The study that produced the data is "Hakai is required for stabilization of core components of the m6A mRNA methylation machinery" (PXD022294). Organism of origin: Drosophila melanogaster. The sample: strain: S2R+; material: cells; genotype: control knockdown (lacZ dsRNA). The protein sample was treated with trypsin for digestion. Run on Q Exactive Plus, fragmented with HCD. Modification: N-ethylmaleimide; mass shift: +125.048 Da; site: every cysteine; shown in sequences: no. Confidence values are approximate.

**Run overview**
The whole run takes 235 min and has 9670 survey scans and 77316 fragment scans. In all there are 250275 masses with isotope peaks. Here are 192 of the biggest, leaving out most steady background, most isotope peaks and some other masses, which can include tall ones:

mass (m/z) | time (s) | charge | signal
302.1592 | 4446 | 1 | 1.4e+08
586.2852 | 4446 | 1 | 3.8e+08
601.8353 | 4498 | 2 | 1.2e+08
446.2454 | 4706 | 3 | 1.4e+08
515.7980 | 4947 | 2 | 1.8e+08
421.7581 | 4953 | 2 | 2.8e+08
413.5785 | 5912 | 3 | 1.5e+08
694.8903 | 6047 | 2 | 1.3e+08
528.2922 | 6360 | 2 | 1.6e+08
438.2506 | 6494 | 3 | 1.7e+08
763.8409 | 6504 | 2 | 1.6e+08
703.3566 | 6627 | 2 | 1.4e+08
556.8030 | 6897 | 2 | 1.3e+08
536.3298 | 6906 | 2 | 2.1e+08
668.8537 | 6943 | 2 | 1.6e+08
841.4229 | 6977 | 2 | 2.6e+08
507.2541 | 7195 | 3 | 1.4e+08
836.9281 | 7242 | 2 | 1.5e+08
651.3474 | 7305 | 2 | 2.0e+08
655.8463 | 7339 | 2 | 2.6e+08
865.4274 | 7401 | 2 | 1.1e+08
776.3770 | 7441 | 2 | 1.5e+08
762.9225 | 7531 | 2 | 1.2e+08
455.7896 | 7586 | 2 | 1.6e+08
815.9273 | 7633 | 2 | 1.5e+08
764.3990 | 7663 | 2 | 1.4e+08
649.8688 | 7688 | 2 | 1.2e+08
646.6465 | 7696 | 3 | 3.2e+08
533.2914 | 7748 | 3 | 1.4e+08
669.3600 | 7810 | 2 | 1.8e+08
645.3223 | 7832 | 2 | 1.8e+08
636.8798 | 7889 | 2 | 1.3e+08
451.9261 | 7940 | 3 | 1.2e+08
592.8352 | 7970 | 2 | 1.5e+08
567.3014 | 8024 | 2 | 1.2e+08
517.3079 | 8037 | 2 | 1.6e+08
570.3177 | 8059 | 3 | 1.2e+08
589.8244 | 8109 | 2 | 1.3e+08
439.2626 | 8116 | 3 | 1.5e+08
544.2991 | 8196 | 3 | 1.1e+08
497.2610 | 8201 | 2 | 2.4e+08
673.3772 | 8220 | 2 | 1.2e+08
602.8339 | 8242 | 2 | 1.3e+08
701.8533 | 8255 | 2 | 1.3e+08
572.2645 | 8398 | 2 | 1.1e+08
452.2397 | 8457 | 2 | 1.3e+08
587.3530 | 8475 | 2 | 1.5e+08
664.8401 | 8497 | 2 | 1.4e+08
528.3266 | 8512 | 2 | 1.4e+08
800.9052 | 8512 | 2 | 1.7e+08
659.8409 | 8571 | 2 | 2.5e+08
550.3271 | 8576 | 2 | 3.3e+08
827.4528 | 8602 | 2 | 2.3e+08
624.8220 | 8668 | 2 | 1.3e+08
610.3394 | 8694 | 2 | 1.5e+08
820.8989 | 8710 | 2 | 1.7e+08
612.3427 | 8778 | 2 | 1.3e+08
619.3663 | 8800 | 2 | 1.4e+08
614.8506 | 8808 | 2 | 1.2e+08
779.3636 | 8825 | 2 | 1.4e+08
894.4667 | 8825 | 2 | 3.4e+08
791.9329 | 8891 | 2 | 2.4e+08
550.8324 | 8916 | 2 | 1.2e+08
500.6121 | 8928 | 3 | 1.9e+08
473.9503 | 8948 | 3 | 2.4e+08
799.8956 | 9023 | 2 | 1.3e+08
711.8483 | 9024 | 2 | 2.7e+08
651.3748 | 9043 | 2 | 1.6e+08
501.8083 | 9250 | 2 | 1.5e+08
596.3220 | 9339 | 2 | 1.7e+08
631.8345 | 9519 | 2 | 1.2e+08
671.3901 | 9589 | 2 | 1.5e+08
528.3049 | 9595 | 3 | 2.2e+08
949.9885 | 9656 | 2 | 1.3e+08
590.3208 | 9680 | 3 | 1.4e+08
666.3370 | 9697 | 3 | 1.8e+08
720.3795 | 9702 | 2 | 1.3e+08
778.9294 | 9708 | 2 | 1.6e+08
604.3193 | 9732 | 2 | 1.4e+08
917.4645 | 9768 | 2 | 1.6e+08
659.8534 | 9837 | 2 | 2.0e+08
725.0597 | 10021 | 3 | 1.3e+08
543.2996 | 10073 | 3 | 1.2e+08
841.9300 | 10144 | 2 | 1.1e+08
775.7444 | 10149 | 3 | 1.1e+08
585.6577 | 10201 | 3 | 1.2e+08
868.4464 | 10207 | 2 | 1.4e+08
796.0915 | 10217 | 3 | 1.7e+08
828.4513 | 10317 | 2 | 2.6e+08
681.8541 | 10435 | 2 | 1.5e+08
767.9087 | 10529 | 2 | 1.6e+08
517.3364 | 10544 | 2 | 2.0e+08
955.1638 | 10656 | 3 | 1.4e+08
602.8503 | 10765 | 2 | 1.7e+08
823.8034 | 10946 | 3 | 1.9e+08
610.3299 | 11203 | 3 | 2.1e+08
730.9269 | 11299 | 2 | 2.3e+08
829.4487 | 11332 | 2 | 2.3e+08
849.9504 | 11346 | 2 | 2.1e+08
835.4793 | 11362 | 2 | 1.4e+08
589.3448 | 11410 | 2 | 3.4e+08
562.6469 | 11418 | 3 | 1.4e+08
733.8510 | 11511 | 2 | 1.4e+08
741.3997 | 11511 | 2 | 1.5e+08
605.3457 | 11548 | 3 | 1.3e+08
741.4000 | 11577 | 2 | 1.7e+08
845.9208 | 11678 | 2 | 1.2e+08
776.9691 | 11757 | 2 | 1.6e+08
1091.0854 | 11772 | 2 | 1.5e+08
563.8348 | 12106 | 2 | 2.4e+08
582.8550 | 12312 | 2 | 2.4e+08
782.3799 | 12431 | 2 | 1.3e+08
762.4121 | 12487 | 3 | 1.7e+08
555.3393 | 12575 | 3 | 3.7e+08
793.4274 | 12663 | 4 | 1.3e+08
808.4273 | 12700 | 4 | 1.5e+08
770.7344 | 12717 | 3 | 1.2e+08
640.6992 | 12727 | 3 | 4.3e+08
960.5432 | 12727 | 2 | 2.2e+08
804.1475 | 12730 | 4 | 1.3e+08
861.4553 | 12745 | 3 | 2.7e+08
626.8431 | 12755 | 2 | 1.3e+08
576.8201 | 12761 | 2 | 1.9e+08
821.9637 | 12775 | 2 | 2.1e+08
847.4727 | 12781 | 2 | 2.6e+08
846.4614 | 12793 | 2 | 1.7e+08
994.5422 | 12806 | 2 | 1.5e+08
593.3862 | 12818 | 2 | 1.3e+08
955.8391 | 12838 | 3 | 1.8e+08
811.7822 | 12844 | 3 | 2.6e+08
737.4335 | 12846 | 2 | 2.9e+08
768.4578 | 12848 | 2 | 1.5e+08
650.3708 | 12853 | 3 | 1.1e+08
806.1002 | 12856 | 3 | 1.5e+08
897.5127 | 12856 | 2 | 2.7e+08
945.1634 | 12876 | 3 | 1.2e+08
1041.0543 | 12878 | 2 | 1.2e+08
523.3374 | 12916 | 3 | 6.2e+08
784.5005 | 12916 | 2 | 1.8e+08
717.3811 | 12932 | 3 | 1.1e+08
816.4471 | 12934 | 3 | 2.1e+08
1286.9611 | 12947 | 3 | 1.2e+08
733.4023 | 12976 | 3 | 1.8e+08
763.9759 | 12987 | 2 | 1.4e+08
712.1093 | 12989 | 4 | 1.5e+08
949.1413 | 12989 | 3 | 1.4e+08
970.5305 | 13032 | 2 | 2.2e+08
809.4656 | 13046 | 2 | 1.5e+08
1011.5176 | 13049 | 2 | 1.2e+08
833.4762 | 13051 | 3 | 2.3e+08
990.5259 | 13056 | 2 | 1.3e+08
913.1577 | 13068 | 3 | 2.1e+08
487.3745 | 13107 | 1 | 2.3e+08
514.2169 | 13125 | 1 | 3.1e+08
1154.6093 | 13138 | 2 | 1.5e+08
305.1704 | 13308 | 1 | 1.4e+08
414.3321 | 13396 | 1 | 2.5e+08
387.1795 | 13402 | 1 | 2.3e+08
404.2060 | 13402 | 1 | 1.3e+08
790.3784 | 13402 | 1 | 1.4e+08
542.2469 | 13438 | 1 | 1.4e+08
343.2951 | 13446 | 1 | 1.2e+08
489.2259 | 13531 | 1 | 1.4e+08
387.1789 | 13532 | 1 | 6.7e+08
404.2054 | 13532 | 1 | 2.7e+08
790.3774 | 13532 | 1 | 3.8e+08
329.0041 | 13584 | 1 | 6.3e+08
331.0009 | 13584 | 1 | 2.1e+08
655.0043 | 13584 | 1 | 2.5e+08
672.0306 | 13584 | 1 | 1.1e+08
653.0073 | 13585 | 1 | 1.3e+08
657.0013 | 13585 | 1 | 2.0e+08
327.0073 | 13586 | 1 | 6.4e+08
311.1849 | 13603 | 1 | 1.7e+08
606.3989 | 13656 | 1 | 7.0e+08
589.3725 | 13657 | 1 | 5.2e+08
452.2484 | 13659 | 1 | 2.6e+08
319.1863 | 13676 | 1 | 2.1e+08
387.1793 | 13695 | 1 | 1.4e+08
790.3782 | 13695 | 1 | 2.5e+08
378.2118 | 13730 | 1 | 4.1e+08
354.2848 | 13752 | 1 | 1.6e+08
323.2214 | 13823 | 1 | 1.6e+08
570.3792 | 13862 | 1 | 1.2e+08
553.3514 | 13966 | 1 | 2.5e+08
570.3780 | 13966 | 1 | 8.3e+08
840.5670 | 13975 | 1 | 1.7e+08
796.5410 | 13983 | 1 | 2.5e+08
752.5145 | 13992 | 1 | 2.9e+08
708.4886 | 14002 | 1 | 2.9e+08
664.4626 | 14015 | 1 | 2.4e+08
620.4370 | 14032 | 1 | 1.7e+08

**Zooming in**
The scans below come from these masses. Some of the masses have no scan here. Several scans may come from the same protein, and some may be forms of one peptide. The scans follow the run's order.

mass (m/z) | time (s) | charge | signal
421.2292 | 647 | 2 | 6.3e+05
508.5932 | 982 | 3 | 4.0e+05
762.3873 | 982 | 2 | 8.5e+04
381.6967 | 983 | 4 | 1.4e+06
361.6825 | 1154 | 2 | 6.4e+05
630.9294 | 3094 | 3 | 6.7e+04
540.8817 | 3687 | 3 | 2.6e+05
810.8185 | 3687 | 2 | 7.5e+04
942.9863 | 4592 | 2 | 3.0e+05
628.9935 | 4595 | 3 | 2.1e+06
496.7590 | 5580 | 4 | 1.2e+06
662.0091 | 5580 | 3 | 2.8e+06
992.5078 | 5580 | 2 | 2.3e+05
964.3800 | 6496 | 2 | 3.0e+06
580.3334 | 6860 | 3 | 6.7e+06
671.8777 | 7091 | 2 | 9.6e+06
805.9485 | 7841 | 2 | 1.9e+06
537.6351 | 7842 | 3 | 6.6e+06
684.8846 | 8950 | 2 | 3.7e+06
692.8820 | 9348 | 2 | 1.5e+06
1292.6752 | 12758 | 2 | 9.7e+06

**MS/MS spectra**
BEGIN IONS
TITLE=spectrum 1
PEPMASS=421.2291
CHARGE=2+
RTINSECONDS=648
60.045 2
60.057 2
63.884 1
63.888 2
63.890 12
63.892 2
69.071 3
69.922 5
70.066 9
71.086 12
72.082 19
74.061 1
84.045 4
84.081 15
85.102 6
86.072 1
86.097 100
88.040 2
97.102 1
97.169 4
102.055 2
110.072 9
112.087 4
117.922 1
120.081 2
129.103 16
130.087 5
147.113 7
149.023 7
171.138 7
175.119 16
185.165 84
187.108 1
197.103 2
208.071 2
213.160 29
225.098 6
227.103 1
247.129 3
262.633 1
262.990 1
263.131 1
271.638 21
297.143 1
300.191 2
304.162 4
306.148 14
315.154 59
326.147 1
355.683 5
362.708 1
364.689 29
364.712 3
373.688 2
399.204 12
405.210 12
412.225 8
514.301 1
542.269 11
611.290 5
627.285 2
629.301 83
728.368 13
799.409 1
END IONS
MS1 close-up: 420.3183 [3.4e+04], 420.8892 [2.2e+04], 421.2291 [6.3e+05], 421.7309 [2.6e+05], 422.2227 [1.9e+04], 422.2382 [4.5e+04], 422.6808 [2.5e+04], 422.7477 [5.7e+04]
Best hit: IVSHTER
Est. probability: 99%
Protein: Zinc-finger protein at 72D, isoform B (Zn72D, Q86BI3)
Ion assignments:
m/z 60.05: imm. S
m/z 72.08: imm. V
m/z 74.06: imm. T
m/z 84.05: imm. E-18
m/z 86.10: imm. L/I
m/z 102.06: imm. E
m/z 110.07: imm. H
m/z 112.09: imm. R-17
m/z 175.12: y1
m/z 185.17: a2
m/z 187.11: int. VS
m/z 197.10: int. SH-28
m/z 213.16: b2
m/z 225.10: int. SH
m/z 262.63: y4-18(2+)
m/z 271.64: y4(2+)
m/z 300.19: b3
m/z 304.16: y2
m/z 306.15: y5-18(2+)
m/z 315.15: y5(2+)
m/z 326.15: int. SHT
m/z 355.68: y6-18(2+)
m/z 364.69: y6(2+)
m/z 405.21: y3
m/z 412.23: p-18(2+)
m/z 542.27: y4
m/z 611.29: y5-18
m/z 629.30: y5
m/z 728.37: y6

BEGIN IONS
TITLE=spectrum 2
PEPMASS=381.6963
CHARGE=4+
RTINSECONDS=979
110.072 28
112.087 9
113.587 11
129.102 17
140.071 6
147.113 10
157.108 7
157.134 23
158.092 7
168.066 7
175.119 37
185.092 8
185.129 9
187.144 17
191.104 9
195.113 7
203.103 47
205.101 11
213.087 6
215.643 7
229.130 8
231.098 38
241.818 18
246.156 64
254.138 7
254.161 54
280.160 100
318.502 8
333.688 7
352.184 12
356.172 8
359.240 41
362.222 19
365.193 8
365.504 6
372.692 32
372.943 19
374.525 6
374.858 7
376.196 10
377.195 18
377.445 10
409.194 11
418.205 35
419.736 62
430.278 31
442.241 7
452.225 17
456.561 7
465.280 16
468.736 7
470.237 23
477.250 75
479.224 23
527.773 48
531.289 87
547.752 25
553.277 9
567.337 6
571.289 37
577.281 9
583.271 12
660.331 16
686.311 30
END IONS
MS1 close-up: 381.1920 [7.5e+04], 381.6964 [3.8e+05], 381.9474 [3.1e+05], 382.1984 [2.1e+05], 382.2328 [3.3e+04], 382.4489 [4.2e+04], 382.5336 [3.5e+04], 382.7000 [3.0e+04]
Best hit: RPESTDDRHAIAR
Est. probability: 99%
Protein: Zinc-finger protein at 72D, isoform B (Zn72D, Q86BI3)
Ion assignments:
m/z 110.07: imm. H
m/z 112.09: imm. R-17
m/z 157.11: y1-18
m/z 157.13: int. AI-28
m/z 158.09: y1-17
m/z 175.12: y1
m/z 185.13: int. AI
m/z 215.64: y4(2+)
m/z 229.13: y2-17
m/z 241.82: y6(3+)
m/z 246.16: y2
m/z 254.16: b2
m/z 280.16: y7(3+)
m/z 318.50: y8(3+)
m/z 352.18: y9(3+)
m/z 359.24: y3
m/z 362.22: y6(2+)
m/z 365.19: b3-18
m/z 365.50: b9(3+)
m/z 377.20: p-18(4+)
m/z 377.45: p-17(4+)
m/z 409.19: int. DRH
m/z 419.74: y7(2+)
m/z 430.28: y4
m/z 442.24: a4
m/z 452.23: b4-18
m/z 456.56: y12(3+)
m/z 468.74: y8-17(2+)
m/z 470.24: b4
m/z 477.25: y8(2+)
m/z 479.22: b8(2+)
m/z 527.77: y9(2+)
m/z 547.75: b9(2+)
m/z 553.28: b5-18
m/z 567.34: y5
m/z 571.29: b5
m/z 583.27: b10(2+)
m/z 686.31: b6

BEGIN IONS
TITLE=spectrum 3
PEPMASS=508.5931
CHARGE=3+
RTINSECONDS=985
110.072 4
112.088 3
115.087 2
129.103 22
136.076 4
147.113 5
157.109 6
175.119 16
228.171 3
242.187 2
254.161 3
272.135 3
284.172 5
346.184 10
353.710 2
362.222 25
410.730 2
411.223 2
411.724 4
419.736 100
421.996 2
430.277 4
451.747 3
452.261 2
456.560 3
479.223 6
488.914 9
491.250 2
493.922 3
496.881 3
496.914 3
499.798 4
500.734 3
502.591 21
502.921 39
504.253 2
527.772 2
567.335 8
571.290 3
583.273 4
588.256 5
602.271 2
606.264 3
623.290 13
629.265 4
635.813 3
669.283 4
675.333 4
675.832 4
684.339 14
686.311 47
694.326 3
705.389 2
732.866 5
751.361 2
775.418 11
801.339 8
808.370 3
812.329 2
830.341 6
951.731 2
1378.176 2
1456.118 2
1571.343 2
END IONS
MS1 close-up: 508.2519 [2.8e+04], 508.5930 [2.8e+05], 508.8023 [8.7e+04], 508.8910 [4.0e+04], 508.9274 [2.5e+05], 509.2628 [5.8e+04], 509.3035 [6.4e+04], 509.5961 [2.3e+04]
The same neutral mass as scan 2, at another charge and at about the same time. Shared peaks include that scan's b10(2+), y1, y4, y5, y6(2+), y7(2+), y9(2+) and y12(3+).
Best hit: RPESTDDRHAIAR
Est. probability: 99%
Protein: Zinc-finger protein at 72D, isoform B (Zn72D, Q86BI3)
Ion assignments:
m/z 110.07: imm. H
m/z 112.09: imm. R-17
m/z 157.11: y1-18
m/z 175.12: y1
m/z 254.16: b2
m/z 272.14: int. DR
m/z 284.17: y5(2+)
m/z 353.71: y6-17(2+)
m/z 362.22: y6(2+)
m/z 410.73: y7-18(2+)
m/z 411.22: y7-17(2+)
m/z 419.74: y7(2+)
m/z 430.28: y4
m/z 456.56: y12(3+)
m/z 479.22: b8(2+)
m/z 502.59: p-18(3+)
m/z 502.92: p-17(3+)
m/z 527.77: y9(2+)
m/z 567.34: y5
m/z 571.29: b5
m/z 583.27: b10(2+)
m/z 635.81: y11(2+)
m/z 669.28: b6-17
m/z 675.33: b12(2+)
m/z 675.83: b12(2+) M+1
m/z 684.34: y12(2+)
m/z 686.31: b6
m/z 801.34: b7

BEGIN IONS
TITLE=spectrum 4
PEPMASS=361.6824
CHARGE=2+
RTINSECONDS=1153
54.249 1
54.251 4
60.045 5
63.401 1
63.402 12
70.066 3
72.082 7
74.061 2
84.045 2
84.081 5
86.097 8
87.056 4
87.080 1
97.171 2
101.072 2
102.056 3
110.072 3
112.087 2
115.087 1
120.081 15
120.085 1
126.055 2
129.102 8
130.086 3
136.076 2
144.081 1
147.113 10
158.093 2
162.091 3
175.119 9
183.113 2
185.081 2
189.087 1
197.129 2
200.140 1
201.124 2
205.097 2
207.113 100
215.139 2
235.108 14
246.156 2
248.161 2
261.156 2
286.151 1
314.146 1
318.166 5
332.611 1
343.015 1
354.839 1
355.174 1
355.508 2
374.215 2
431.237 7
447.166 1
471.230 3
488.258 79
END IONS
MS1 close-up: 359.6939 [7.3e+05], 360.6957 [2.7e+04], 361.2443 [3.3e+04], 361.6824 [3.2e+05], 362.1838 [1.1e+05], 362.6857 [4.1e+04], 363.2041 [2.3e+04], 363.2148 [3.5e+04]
Best hit: SFGGAQR
Est. probability: 99%
Protein: Zinc-finger protein at 72D, isoform B (Zn72D, Q86BI3)
Ion assignments:
m/z 60.05: a1
m/z 84.05: imm. Q-17
m/z 101.07: imm. Q
m/z 112.09: imm. R-17
m/z 120.08: imm. F
m/z 158.09: y1-17
m/z 175.12: y1
m/z 205.10: int. FG
m/z 207.11: a2
m/z 235.11: b2
m/z 286.15: y2-17
m/z 314.15: int. GGAQ
m/z 318.17: y6(2+)
m/z 374.22: y3
m/z 431.24: y4
m/z 471.23: y5-17
m/z 488.26: y5

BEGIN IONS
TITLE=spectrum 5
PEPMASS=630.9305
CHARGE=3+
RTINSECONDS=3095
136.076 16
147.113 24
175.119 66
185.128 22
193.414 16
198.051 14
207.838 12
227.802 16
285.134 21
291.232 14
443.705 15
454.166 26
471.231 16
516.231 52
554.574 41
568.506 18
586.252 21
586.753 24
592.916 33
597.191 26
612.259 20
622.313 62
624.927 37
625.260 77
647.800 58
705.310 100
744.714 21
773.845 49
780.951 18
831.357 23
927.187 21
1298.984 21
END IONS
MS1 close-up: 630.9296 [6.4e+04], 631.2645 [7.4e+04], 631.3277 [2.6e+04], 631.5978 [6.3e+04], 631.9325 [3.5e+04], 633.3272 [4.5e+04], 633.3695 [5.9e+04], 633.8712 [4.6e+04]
Best hit: GGDDHDGGYWEEQRNR
Est. probability: 90%
Protein: Zinc-finger protein at 72D, isoform B (Zn72D, Q86BI3)
Ion assignments:
m/z 136.08: imm. Y
m/z 175.12: y1
m/z 554.57: y13(3+)
m/z 592.92: y14(3+)
m/z 597.19: b6
m/z 624.93: p-18(3+)
m/z 625.26: p-17(3+)
m/z 647.80: y10(2+)
m/z 705.31: y11(2+)
m/z 773.85: y12(2+)
m/z 831.36: y13(2+)

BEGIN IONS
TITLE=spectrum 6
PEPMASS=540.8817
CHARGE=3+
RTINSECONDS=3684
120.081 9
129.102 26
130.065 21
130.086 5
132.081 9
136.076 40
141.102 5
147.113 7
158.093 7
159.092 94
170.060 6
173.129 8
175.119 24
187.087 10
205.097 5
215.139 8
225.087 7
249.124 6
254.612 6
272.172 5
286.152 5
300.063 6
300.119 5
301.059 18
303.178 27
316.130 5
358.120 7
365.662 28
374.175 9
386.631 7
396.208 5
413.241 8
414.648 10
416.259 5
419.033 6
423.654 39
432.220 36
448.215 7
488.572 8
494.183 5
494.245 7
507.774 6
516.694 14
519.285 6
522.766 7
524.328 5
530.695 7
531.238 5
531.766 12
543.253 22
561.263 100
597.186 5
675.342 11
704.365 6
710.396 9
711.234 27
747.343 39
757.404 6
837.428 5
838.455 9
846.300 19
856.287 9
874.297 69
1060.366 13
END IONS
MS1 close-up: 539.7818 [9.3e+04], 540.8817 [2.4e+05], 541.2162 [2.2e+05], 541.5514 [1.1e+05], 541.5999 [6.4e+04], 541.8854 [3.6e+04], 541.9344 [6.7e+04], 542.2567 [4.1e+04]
Best hit: GGDDHDGGYWEEQR
Est. probability: 99%
Protein: Zinc-finger protein at 72D, isoform B (Zn72D, Q86BI3)
Ion assignments:
m/z 136.08: imm. Y
m/z 158.09: y1-17
m/z 159.09: imm. W
m/z 175.12: y1
m/z 286.15: y2-17
m/z 303.18: y2
m/z 316.13: int. WE
m/z 365.66: y5-17(2+)
m/z 374.18: y5(2+)
m/z 432.22: y3
m/z 530.70: b10(2+)
m/z 543.25: y4-18
m/z 561.26: y4
m/z 597.19: b6
m/z 711.23: b8
m/z 747.34: y5
m/z 846.30: a9
m/z 856.29: b9-18
m/z 874.30: b9

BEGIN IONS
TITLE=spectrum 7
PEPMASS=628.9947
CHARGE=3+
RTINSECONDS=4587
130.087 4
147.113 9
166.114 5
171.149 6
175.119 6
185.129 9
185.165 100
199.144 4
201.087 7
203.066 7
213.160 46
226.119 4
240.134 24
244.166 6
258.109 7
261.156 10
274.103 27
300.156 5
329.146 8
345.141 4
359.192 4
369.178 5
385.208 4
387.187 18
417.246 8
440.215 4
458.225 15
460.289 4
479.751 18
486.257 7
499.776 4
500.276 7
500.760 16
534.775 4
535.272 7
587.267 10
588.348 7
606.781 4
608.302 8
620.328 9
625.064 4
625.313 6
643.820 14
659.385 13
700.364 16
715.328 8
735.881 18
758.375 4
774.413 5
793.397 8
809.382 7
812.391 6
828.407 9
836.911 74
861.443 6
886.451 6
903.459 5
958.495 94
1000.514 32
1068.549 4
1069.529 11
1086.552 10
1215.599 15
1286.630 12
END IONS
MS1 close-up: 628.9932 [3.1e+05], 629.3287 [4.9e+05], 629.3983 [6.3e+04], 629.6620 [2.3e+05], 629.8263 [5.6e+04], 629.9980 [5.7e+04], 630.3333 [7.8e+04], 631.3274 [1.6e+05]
Best hit: LVSDALAEQPSDAGAANKK
Est. probability: 99%
Protein: Zinc-finger protein at 72D, isoform B (Zn72D, Q86BI3)
Ion assignments:
m/z 130.09: y1-17
m/z 147.11: y1
m/z 185.13: int. AL
m/z 185.17: a2
m/z 201.09: int. AE
m/z 203.07: int. SD
m/z 213.16: b2
m/z 226.12: int. QP
m/z 258.11: int. EQ
m/z 274.10: int. SDA
m/z 300.16: int. DAL
m/z 329.15: int. AEQ
m/z 385.21: int. ALAE
m/z 387.19: int. SDAL
m/z 460.29: y4
m/z 479.75: y10(2+)
m/z 486.26: b5
m/z 534.78: y11-18(2+)
m/z 535.27: y11-17(2+)
m/z 588.35: y6
m/z 608.30: y12(2+)
m/z 643.82: y13(2+)
m/z 659.39: y7
m/z 700.36: y14(2+)
m/z 735.88: y15(2+)
m/z 774.41: y8
m/z 793.40: y16(2+)
m/z 836.91: y17(2+)
m/z 861.44: y9
m/z 886.45: y18(2+)
m/z 958.50: y10
m/z 1068.55: y11-18
m/z 1069.53: y11-17
m/z 1086.55: y11
m/z 1215.60: y12
m/z 1286.63: y13

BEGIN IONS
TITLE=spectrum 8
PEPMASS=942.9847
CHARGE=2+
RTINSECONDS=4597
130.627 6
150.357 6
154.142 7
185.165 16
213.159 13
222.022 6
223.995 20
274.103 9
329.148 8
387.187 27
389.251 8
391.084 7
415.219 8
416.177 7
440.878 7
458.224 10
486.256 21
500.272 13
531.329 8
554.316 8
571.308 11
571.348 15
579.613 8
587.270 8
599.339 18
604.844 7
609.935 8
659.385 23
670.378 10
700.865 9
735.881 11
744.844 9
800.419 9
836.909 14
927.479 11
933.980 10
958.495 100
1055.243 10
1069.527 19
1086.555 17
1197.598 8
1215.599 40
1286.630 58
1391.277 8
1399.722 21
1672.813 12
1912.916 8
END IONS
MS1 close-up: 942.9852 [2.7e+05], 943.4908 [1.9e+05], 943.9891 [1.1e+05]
Same neutral mass as scan 7, in a different charge state and at about the same time. Shared peaks include that scan's b5, y7, y10, y11, y12, y13, y15(2+) and y17(2+).
Best hit: LVSDALAEQPSDAGAANKK
Est. probability: 99%
Protein: Zinc-finger protein at 72D, isoform B (Zn72D, Q86BI3)
Ion assignments:
m/z 185.17: a2
m/z 213.16: b2
m/z 274.10: int. SDA
m/z 329.15: int. AEQ
m/z 387.19: int. SDAL
m/z 389.25: y3
m/z 415.22: b4
m/z 486.26: b5
m/z 531.33: y5
m/z 571.35: a6
m/z 599.34: b6
m/z 659.39: y7
m/z 670.38: b7
m/z 735.88: y15(2+)
m/z 836.91: y17(2+)
m/z 927.48: b9
m/z 933.98: p-18(2+)
m/z 958.50: y10
m/z 1069.53: y11-17
m/z 1086.56: y11
m/z 1197.60: y12-18
m/z 1215.60: y12
m/z 1286.63: y13
m/z 1399.72: y14
m/z 1672.81: y17

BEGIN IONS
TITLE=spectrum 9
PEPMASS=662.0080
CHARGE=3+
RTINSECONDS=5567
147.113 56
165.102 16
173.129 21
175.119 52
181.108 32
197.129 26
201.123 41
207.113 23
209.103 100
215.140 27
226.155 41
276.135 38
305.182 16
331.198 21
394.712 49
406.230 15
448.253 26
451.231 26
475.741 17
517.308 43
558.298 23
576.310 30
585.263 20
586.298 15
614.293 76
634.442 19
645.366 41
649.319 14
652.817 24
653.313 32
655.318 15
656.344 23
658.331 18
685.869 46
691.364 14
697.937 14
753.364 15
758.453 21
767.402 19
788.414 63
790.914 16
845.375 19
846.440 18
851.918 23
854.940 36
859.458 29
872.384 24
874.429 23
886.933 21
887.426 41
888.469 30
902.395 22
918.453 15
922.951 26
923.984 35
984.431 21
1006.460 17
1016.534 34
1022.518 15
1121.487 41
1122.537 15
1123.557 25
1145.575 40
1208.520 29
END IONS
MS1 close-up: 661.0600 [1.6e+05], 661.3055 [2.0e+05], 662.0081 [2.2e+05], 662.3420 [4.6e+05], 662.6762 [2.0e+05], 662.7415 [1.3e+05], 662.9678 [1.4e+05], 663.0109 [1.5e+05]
Best hit: HAEIYPKEEELQTIQR
Est. probability: 99%
Protein: Zinc-finger protein at 72D, isoform B (Zn72D, Q86BI3)
Ion assignments:
m/z 175.12: y1
m/z 181.11: a2
m/z 209.10: b2
m/z 451.23: b4
m/z 475.74: b8-18(2+)
m/z 517.31: y4
m/z 586.30: a5
m/z 614.29: b5
m/z 645.37: y5
m/z 656.34: p-17(3+)
m/z 685.87: y11(2+)
m/z 758.45: y6
m/z 767.40: y12(2+)
m/z 888.47: y14(2+)
m/z 923.98: y15(2+)
m/z 1016.53: y8
m/z 1145.58: y9

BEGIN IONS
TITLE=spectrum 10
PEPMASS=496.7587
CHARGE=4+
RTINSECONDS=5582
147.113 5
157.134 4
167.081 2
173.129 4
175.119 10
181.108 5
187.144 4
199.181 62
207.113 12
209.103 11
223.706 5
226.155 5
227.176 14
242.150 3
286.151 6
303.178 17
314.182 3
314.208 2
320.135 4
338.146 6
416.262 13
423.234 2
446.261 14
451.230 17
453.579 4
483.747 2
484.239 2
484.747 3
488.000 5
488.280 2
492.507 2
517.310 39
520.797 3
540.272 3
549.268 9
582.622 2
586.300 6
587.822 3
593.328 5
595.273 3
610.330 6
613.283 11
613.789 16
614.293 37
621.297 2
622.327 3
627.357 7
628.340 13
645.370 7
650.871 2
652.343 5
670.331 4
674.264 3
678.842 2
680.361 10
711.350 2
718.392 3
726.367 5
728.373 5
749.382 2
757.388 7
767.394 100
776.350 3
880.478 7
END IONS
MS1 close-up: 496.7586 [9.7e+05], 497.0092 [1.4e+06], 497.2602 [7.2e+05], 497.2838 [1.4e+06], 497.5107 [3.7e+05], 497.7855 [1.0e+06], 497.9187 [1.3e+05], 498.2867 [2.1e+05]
The same neutral mass as scan 9, at another charge and at about the same time. Recurring here: that scan's b2, b4, b5, y1, y4, y5 and y12(2+).
Best hit: HAEIYPKEEELQTIQR
Est. probability: 99%
Protein: Zinc-finger protein at 72D, isoform B (Zn72D, Q86BI3)
Ion assignments:
m/z 175.12: y1
m/z 181.11: a2
m/z 209.10: b2
m/z 226.16: int. PK
m/z 242.15: int. LQ
m/z 286.15: y2-17
m/z 303.18: y2
m/z 314.18: y5-18(2+)
m/z 320.14: b3-18
m/z 338.15: b3
m/z 416.26: y3
m/z 423.23: a4
m/z 451.23: b4
m/z 484.24: int. PKEE
m/z 484.75: b8(2+)
m/z 492.51: p-17(4+)
m/z 517.31: y4
m/z 549.27: b9(2+)
m/z 586.30: a5
m/z 613.28: int. PKEEE
m/z 613.79: b10(2+)
m/z 614.29: b5
m/z 627.36: y5-18
m/z 628.34: y5-17
m/z 645.37: y5
m/z 670.33: b11(2+)
m/z 711.35: b6
m/z 726.37: int. PKEEEL
m/z 767.39: y12(2+)
Looks chimeric with: LISSFPTTK, charge 2, m/z 497.28; its peaks: y1 147.11, b2 227.18, b3 314.21, y4 446.26, y5 593.33, y6 680.36, y8 880.48

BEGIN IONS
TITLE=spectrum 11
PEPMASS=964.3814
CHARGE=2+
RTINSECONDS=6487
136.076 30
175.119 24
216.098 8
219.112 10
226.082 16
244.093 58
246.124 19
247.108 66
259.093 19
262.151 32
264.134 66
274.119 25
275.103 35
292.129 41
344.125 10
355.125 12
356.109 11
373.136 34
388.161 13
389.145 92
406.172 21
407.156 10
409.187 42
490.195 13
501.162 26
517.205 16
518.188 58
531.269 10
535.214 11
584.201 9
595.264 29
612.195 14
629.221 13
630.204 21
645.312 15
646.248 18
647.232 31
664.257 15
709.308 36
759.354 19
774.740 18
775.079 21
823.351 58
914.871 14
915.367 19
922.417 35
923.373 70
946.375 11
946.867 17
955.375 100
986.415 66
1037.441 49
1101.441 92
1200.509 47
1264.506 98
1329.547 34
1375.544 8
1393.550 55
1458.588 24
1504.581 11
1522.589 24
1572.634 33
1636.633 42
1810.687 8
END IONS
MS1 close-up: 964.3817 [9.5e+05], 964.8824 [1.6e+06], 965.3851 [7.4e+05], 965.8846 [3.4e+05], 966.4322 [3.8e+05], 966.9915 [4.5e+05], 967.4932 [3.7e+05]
Best hit: QYNEEYDYNNWM(+15.99)SR
Est. probability: 99%
Protein: Zinc-finger protein at 72D, isoform B (Zn72D, Q86BI3)
Ion assignments:
m/z 136.08: imm. Y
m/z 175.12: y1
m/z 216.10: int. NE-28
m/z 226.08: int. NE-18
m/z 244.09: int. NE
m/z 259.09: int. EE
m/z 262.15: y2
m/z 264.13: a2
m/z 274.12: b2-18
m/z 275.10: b2-17
m/z 292.13: b2
m/z 355.13: int. NEE-18
m/z 373.14: int. NEE
m/z 388.16: b3-18
m/z 389.15: b3-17
m/z 406.17: b3
m/z 407.16: int. YNE
m/z 409.19: y3
m/z 517.21: b4-18
m/z 518.19: b4-17
m/z 531.27: y4-64
m/z 535.21: b4
m/z 595.26: y4
m/z 645.31: y5-64
m/z 646.25: b5-18
m/z 647.23: b5-17
m/z 664.26: b5
m/z 709.31: y5
m/z 759.35: y6-64
m/z 823.35: y6
m/z 922.42: y7-64
m/z 955.38: p-18(2+)
m/z 986.42: y7
m/z 1037.44: y8-64
m/z 1101.44: y8
m/z 1200.51: y9-64
m/z 1264.51: y9
m/z 1329.55: y10-64
m/z 1375.54: y10-18
m/z 1393.55: y10
m/z 1458.59: y11-64
m/z 1504.58: y11-18
m/z 1522.59: y11
m/z 1572.63: y12-64
m/z 1636.63: y12

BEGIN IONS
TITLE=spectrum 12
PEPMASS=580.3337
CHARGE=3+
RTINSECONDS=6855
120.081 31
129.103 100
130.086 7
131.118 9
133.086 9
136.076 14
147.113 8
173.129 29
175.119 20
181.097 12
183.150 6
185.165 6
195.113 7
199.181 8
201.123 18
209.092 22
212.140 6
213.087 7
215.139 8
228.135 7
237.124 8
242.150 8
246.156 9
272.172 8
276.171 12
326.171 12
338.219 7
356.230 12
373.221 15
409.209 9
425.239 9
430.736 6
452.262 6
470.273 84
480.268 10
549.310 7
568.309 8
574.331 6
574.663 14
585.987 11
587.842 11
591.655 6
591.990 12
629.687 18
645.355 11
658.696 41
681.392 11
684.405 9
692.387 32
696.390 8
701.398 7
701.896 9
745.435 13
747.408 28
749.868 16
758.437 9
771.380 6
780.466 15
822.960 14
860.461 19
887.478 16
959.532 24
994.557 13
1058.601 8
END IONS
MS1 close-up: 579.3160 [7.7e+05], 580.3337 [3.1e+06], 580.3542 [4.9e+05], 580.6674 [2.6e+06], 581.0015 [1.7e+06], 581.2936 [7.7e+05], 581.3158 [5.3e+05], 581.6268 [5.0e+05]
Best hit: KVQPDLVVDFKPTPR
Est. probability: 99%
Protein: Zinc-finger protein at 72D, isoform B (Zn72D, Q86BI3)
Ion assignments:
m/z 120.08: imm. F
m/z 175.12: y1
m/z 213.09: int. PD
m/z 228.14: int. VQ
m/z 272.17: y2
m/z 276.17: int. FK
m/z 326.17: int. PDL
m/z 338.22: b3-18
m/z 356.23: b3
m/z 373.22: y3
m/z 425.24: int. PDLV
m/z 430.74: y7(2+)
m/z 452.26: y4-18
m/z 470.27: y4
m/z 480.27: y8(2+)
m/z 568.31: b5
m/z 574.33: p-18(3+)
m/z 574.66: p-17(3+)
m/z 681.39: b6
m/z 692.39: y12(2+)
m/z 745.44: y6
m/z 747.41: y13-18(2+)
m/z 780.47: b7
m/z 860.46: y7
m/z 959.53: y8
m/z 994.56: b9
m/z 1058.60: y9

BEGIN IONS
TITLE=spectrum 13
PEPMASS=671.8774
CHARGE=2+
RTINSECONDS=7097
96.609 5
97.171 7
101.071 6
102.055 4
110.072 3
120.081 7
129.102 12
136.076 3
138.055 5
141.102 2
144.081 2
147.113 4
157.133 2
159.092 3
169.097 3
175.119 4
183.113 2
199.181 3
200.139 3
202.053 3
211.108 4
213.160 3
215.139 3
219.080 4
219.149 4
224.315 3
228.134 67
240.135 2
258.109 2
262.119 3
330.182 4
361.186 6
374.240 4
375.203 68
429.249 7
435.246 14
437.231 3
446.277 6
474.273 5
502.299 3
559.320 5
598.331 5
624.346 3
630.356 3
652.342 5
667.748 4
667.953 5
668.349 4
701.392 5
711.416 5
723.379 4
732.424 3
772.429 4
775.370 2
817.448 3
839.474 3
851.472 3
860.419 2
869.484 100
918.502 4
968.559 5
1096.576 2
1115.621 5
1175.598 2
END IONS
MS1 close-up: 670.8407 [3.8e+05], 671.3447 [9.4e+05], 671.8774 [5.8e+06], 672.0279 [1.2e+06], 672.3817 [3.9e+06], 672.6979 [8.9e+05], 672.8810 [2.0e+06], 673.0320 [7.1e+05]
Best hit: INFVPAAAGGAGVAK
Est. probability: 99%
Protein: Zinc-finger protein at 72D, isoform B (Zn72D, Q86BI3)
Ion assignments:
m/z 120.08: imm. F
m/z 129.10: y1-18
m/z 141.10: int. PA-28
m/z 147.11: y1
m/z 169.10: int. PA
m/z 200.14: a2
m/z 211.11: b2-17
m/z 228.13: b2
m/z 240.14: int. PAA
m/z 262.12: int. NF
m/z 361.19: int. NFV
m/z 374.24: y4
m/z 375.20: b3
m/z 435.25: y11(2+)
m/z 446.28: a4
m/z 474.27: b4
m/z 502.30: y6
m/z 559.32: y7
m/z 624.35: b6-18
m/z 630.36: y8
m/z 701.39: y9
m/z 772.43: y10
m/z 869.48: y11
m/z 968.56: y12
m/z 1115.62: y13
Looks chimeric with: QRLEALQEQWNTLKEK, charge 3, m/z 672.03; its peaks: b5 598.33, b6 711.42, y6 732.42, b7 839.47, y7 918.50, b9 1096.58, y9 1175.60

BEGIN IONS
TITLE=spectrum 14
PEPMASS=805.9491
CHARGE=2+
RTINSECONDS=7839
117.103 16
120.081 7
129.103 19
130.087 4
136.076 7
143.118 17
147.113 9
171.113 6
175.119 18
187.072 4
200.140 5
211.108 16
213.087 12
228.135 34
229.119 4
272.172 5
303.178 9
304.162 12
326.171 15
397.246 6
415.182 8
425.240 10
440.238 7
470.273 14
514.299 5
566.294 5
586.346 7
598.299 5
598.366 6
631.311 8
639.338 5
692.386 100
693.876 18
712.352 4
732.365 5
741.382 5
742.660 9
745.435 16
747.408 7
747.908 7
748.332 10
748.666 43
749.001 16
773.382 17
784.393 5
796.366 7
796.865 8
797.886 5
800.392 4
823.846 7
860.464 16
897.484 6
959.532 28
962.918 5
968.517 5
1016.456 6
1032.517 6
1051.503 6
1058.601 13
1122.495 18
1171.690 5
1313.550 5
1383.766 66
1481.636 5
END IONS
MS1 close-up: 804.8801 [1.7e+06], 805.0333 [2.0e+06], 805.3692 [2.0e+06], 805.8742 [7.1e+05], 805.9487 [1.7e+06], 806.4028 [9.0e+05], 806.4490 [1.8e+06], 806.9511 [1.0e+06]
Compared with scan 12, this peptide measures about 128.10 Da lighter. Shared peaks include scan 12's y1, y2, y4, y6, y7, y8, y9 and y12(2+). Moved by the same mass: that scan's b3 to 228.14 (b2 here).
Best hit: VQPDLVVDFKPTPR
Est. probability: 99%
Protein: Zinc-finger protein at 72D, isoform B (Zn72D, Q86BI3)
Ion assignments:
m/z 120.08: imm. F
m/z 175.12: y1
m/z 200.14: a2
m/z 211.11: b2-17
m/z 213.09: int. PD
m/z 228.14: b2
m/z 229.12: int. DL
m/z 272.17: y2
m/z 326.17: int. PDL
m/z 425.24: int. PDLV
m/z 470.27: y4
m/z 586.35: y10(2+)
m/z 598.37: y5
m/z 639.34: int. PDLVVD
m/z 692.39: y12(2+)
m/z 745.44: y6
m/z 747.41: y13-18(2+)
m/z 747.91: y13-17(2+)
m/z 860.46: y7
m/z 959.53: y8
m/z 1058.60: y9
m/z 1171.69: y10
m/z 1383.77: y12

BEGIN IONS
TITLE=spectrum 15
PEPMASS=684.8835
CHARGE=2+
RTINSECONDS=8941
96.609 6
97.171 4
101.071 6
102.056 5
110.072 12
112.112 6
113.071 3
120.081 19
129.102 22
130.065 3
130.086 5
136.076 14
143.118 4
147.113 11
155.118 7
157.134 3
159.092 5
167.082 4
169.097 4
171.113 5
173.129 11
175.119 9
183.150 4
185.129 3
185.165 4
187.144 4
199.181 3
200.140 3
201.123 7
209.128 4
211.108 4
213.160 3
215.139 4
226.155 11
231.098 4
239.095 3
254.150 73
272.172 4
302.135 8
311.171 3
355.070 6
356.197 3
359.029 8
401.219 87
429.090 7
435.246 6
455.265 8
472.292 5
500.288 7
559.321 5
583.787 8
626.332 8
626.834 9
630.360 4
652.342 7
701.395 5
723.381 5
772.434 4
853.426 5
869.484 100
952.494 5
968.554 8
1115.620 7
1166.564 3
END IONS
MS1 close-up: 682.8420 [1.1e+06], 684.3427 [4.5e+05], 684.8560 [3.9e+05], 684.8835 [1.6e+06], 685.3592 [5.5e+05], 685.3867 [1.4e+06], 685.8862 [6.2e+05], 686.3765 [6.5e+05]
Relative to scan 13, this peptide measures about 26.01 Da heavier. The peaks in common include scan 13's y7, y8, y9, y10, y11, y11(2+), y12 and y13. Moved by the same mass: scan 13's b2 to 254.15, b3 to 401.22, b4 to 500.29.
Best hit: (+26.02)-INFVPAAAGGAGVAK
Est. probability: 85%
Other candidates: something unlisted (15%)
Protein: Zinc-finger protein at 72D, isoform B (Zn72D, Q86BI3)
Ion assignments:
m/z 112.11: a1
m/z 120.08: imm. F
m/z 129.10: y1-18
m/z 130.09: y1-17
m/z 143.12: int. VA-28
m/z 147.11: y1
m/z 169.10: int. PA
m/z 171.11: int. VA
m/z 200.14: y2-18
m/z 201.12: y2-17
m/z 226.16: a2
m/z 254.15: b2
m/z 311.17: int. PAAA
m/z 401.22: b3
m/z 435.25: y11(2+)
m/z 472.29: a4
m/z 500.29: b4
m/z 559.32: y7
m/z 630.36: y8
m/z 701.40: y9
m/z 772.43: y10
m/z 869.48: y11
m/z 968.55: y12
m/z 1115.62: y13

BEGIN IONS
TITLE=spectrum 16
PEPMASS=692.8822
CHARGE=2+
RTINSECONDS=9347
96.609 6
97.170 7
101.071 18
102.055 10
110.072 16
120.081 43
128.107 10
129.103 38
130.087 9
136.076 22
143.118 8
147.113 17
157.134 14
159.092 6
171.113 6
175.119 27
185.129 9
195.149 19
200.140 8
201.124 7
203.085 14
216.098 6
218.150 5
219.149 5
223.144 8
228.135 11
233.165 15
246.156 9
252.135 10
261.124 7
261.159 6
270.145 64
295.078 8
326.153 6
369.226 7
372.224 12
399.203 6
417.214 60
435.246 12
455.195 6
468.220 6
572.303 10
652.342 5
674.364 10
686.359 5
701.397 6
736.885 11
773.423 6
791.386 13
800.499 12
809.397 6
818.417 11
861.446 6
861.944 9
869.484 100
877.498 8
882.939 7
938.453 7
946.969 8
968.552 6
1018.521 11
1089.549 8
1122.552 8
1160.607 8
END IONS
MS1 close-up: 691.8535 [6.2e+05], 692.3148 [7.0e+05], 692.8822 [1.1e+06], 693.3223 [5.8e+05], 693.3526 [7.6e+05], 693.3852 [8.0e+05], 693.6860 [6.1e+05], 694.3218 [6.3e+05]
Best hit: (+42.01)-INFVPAAAGGAGVAK
Est. probability: 35%
Other candidates: something unlisted (65%)
Protein: Zinc-finger protein at 72D, isoform B (Zn72D, Q86BI3), if the peptide is right
Ion assignments:
m/z 120.08: imm. F
m/z 128.11: a1
m/z 129.10: y1-18
m/z 130.09: y1-17
m/z 143.12: int. VA-28
m/z 147.11: y1
m/z 171.11: int. VA
m/z 200.14: y2-18
m/z 201.12: y2-17
m/z 218.15: y2
m/z 228.14: int. AGV
m/z 252.14: b2-18
m/z 270.15: b2
m/z 399.20: b3-18
m/z 417.21: b3
m/z 435.25: y11(2+)
m/z 701.40: y9
m/z 869.48: y11
m/z 968.55: y12

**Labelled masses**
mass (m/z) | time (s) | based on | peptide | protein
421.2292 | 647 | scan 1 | IVSHTER | Zn72D
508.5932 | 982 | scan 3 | RPESTDDRHAIAR | Zn72D
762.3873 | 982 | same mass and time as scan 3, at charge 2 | RPESTDDRHAIAR | Zn72D
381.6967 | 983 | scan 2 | RPESTDDRHAIAR | Zn72D
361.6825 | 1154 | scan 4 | SFGGAQR | Zn72D
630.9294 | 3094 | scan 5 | GGDDHDGGYWEEQRNR | Zn72D
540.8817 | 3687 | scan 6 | GGDDHDGGYWEEQR | Zn72D
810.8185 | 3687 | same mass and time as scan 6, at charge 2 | GGDDHDGGYWEEQR | Zn72D
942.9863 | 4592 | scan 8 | LVSDALAEQPSDAGAANKK | Zn72D
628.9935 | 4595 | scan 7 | LVSDALAEQPSDAGAANKK | Zn72D
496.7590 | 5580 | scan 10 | HAEIYPKEEELQTIQR | Zn72D
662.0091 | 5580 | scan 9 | HAEIYPKEEELQTIQR | Zn72D
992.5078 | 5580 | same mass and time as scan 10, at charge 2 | HAEIYPKEEELQTIQR | Zn72D
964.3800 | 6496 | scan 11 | QYNEEYDYNNWM(+15.99)SR | Zn72D
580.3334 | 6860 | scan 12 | KVQPDLVVDFKPTPR | Zn72D
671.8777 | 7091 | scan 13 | INFVPAAAGGAGVAK | Zn72D
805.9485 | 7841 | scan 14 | VQPDLVVDFKPTPR | Zn72D
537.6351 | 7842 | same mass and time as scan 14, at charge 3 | VQPDLVVDFKPTPR | Zn72D
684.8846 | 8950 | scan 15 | (+26.02)-INFVPAAAGGAGVAK | Zn72D
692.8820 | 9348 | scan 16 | (+42.01)-INFVPAAAGGAGVAK (only a guess) | Zn72D, if the peptide is right
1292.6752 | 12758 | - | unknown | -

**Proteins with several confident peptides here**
- Scans 1, 2, 3, 4, 5, 6, 7, 8, 9, 10, 11, 12, 13, 14 and 15: 11 peptides of Zinc-finger protein at 72D, isoform B (Zn72D, Q86BI3). These scans cover residues 302-316, 397-411, 430-466, 488-523 and 527-545 of its 884 residues. Scan 16 may belong here too.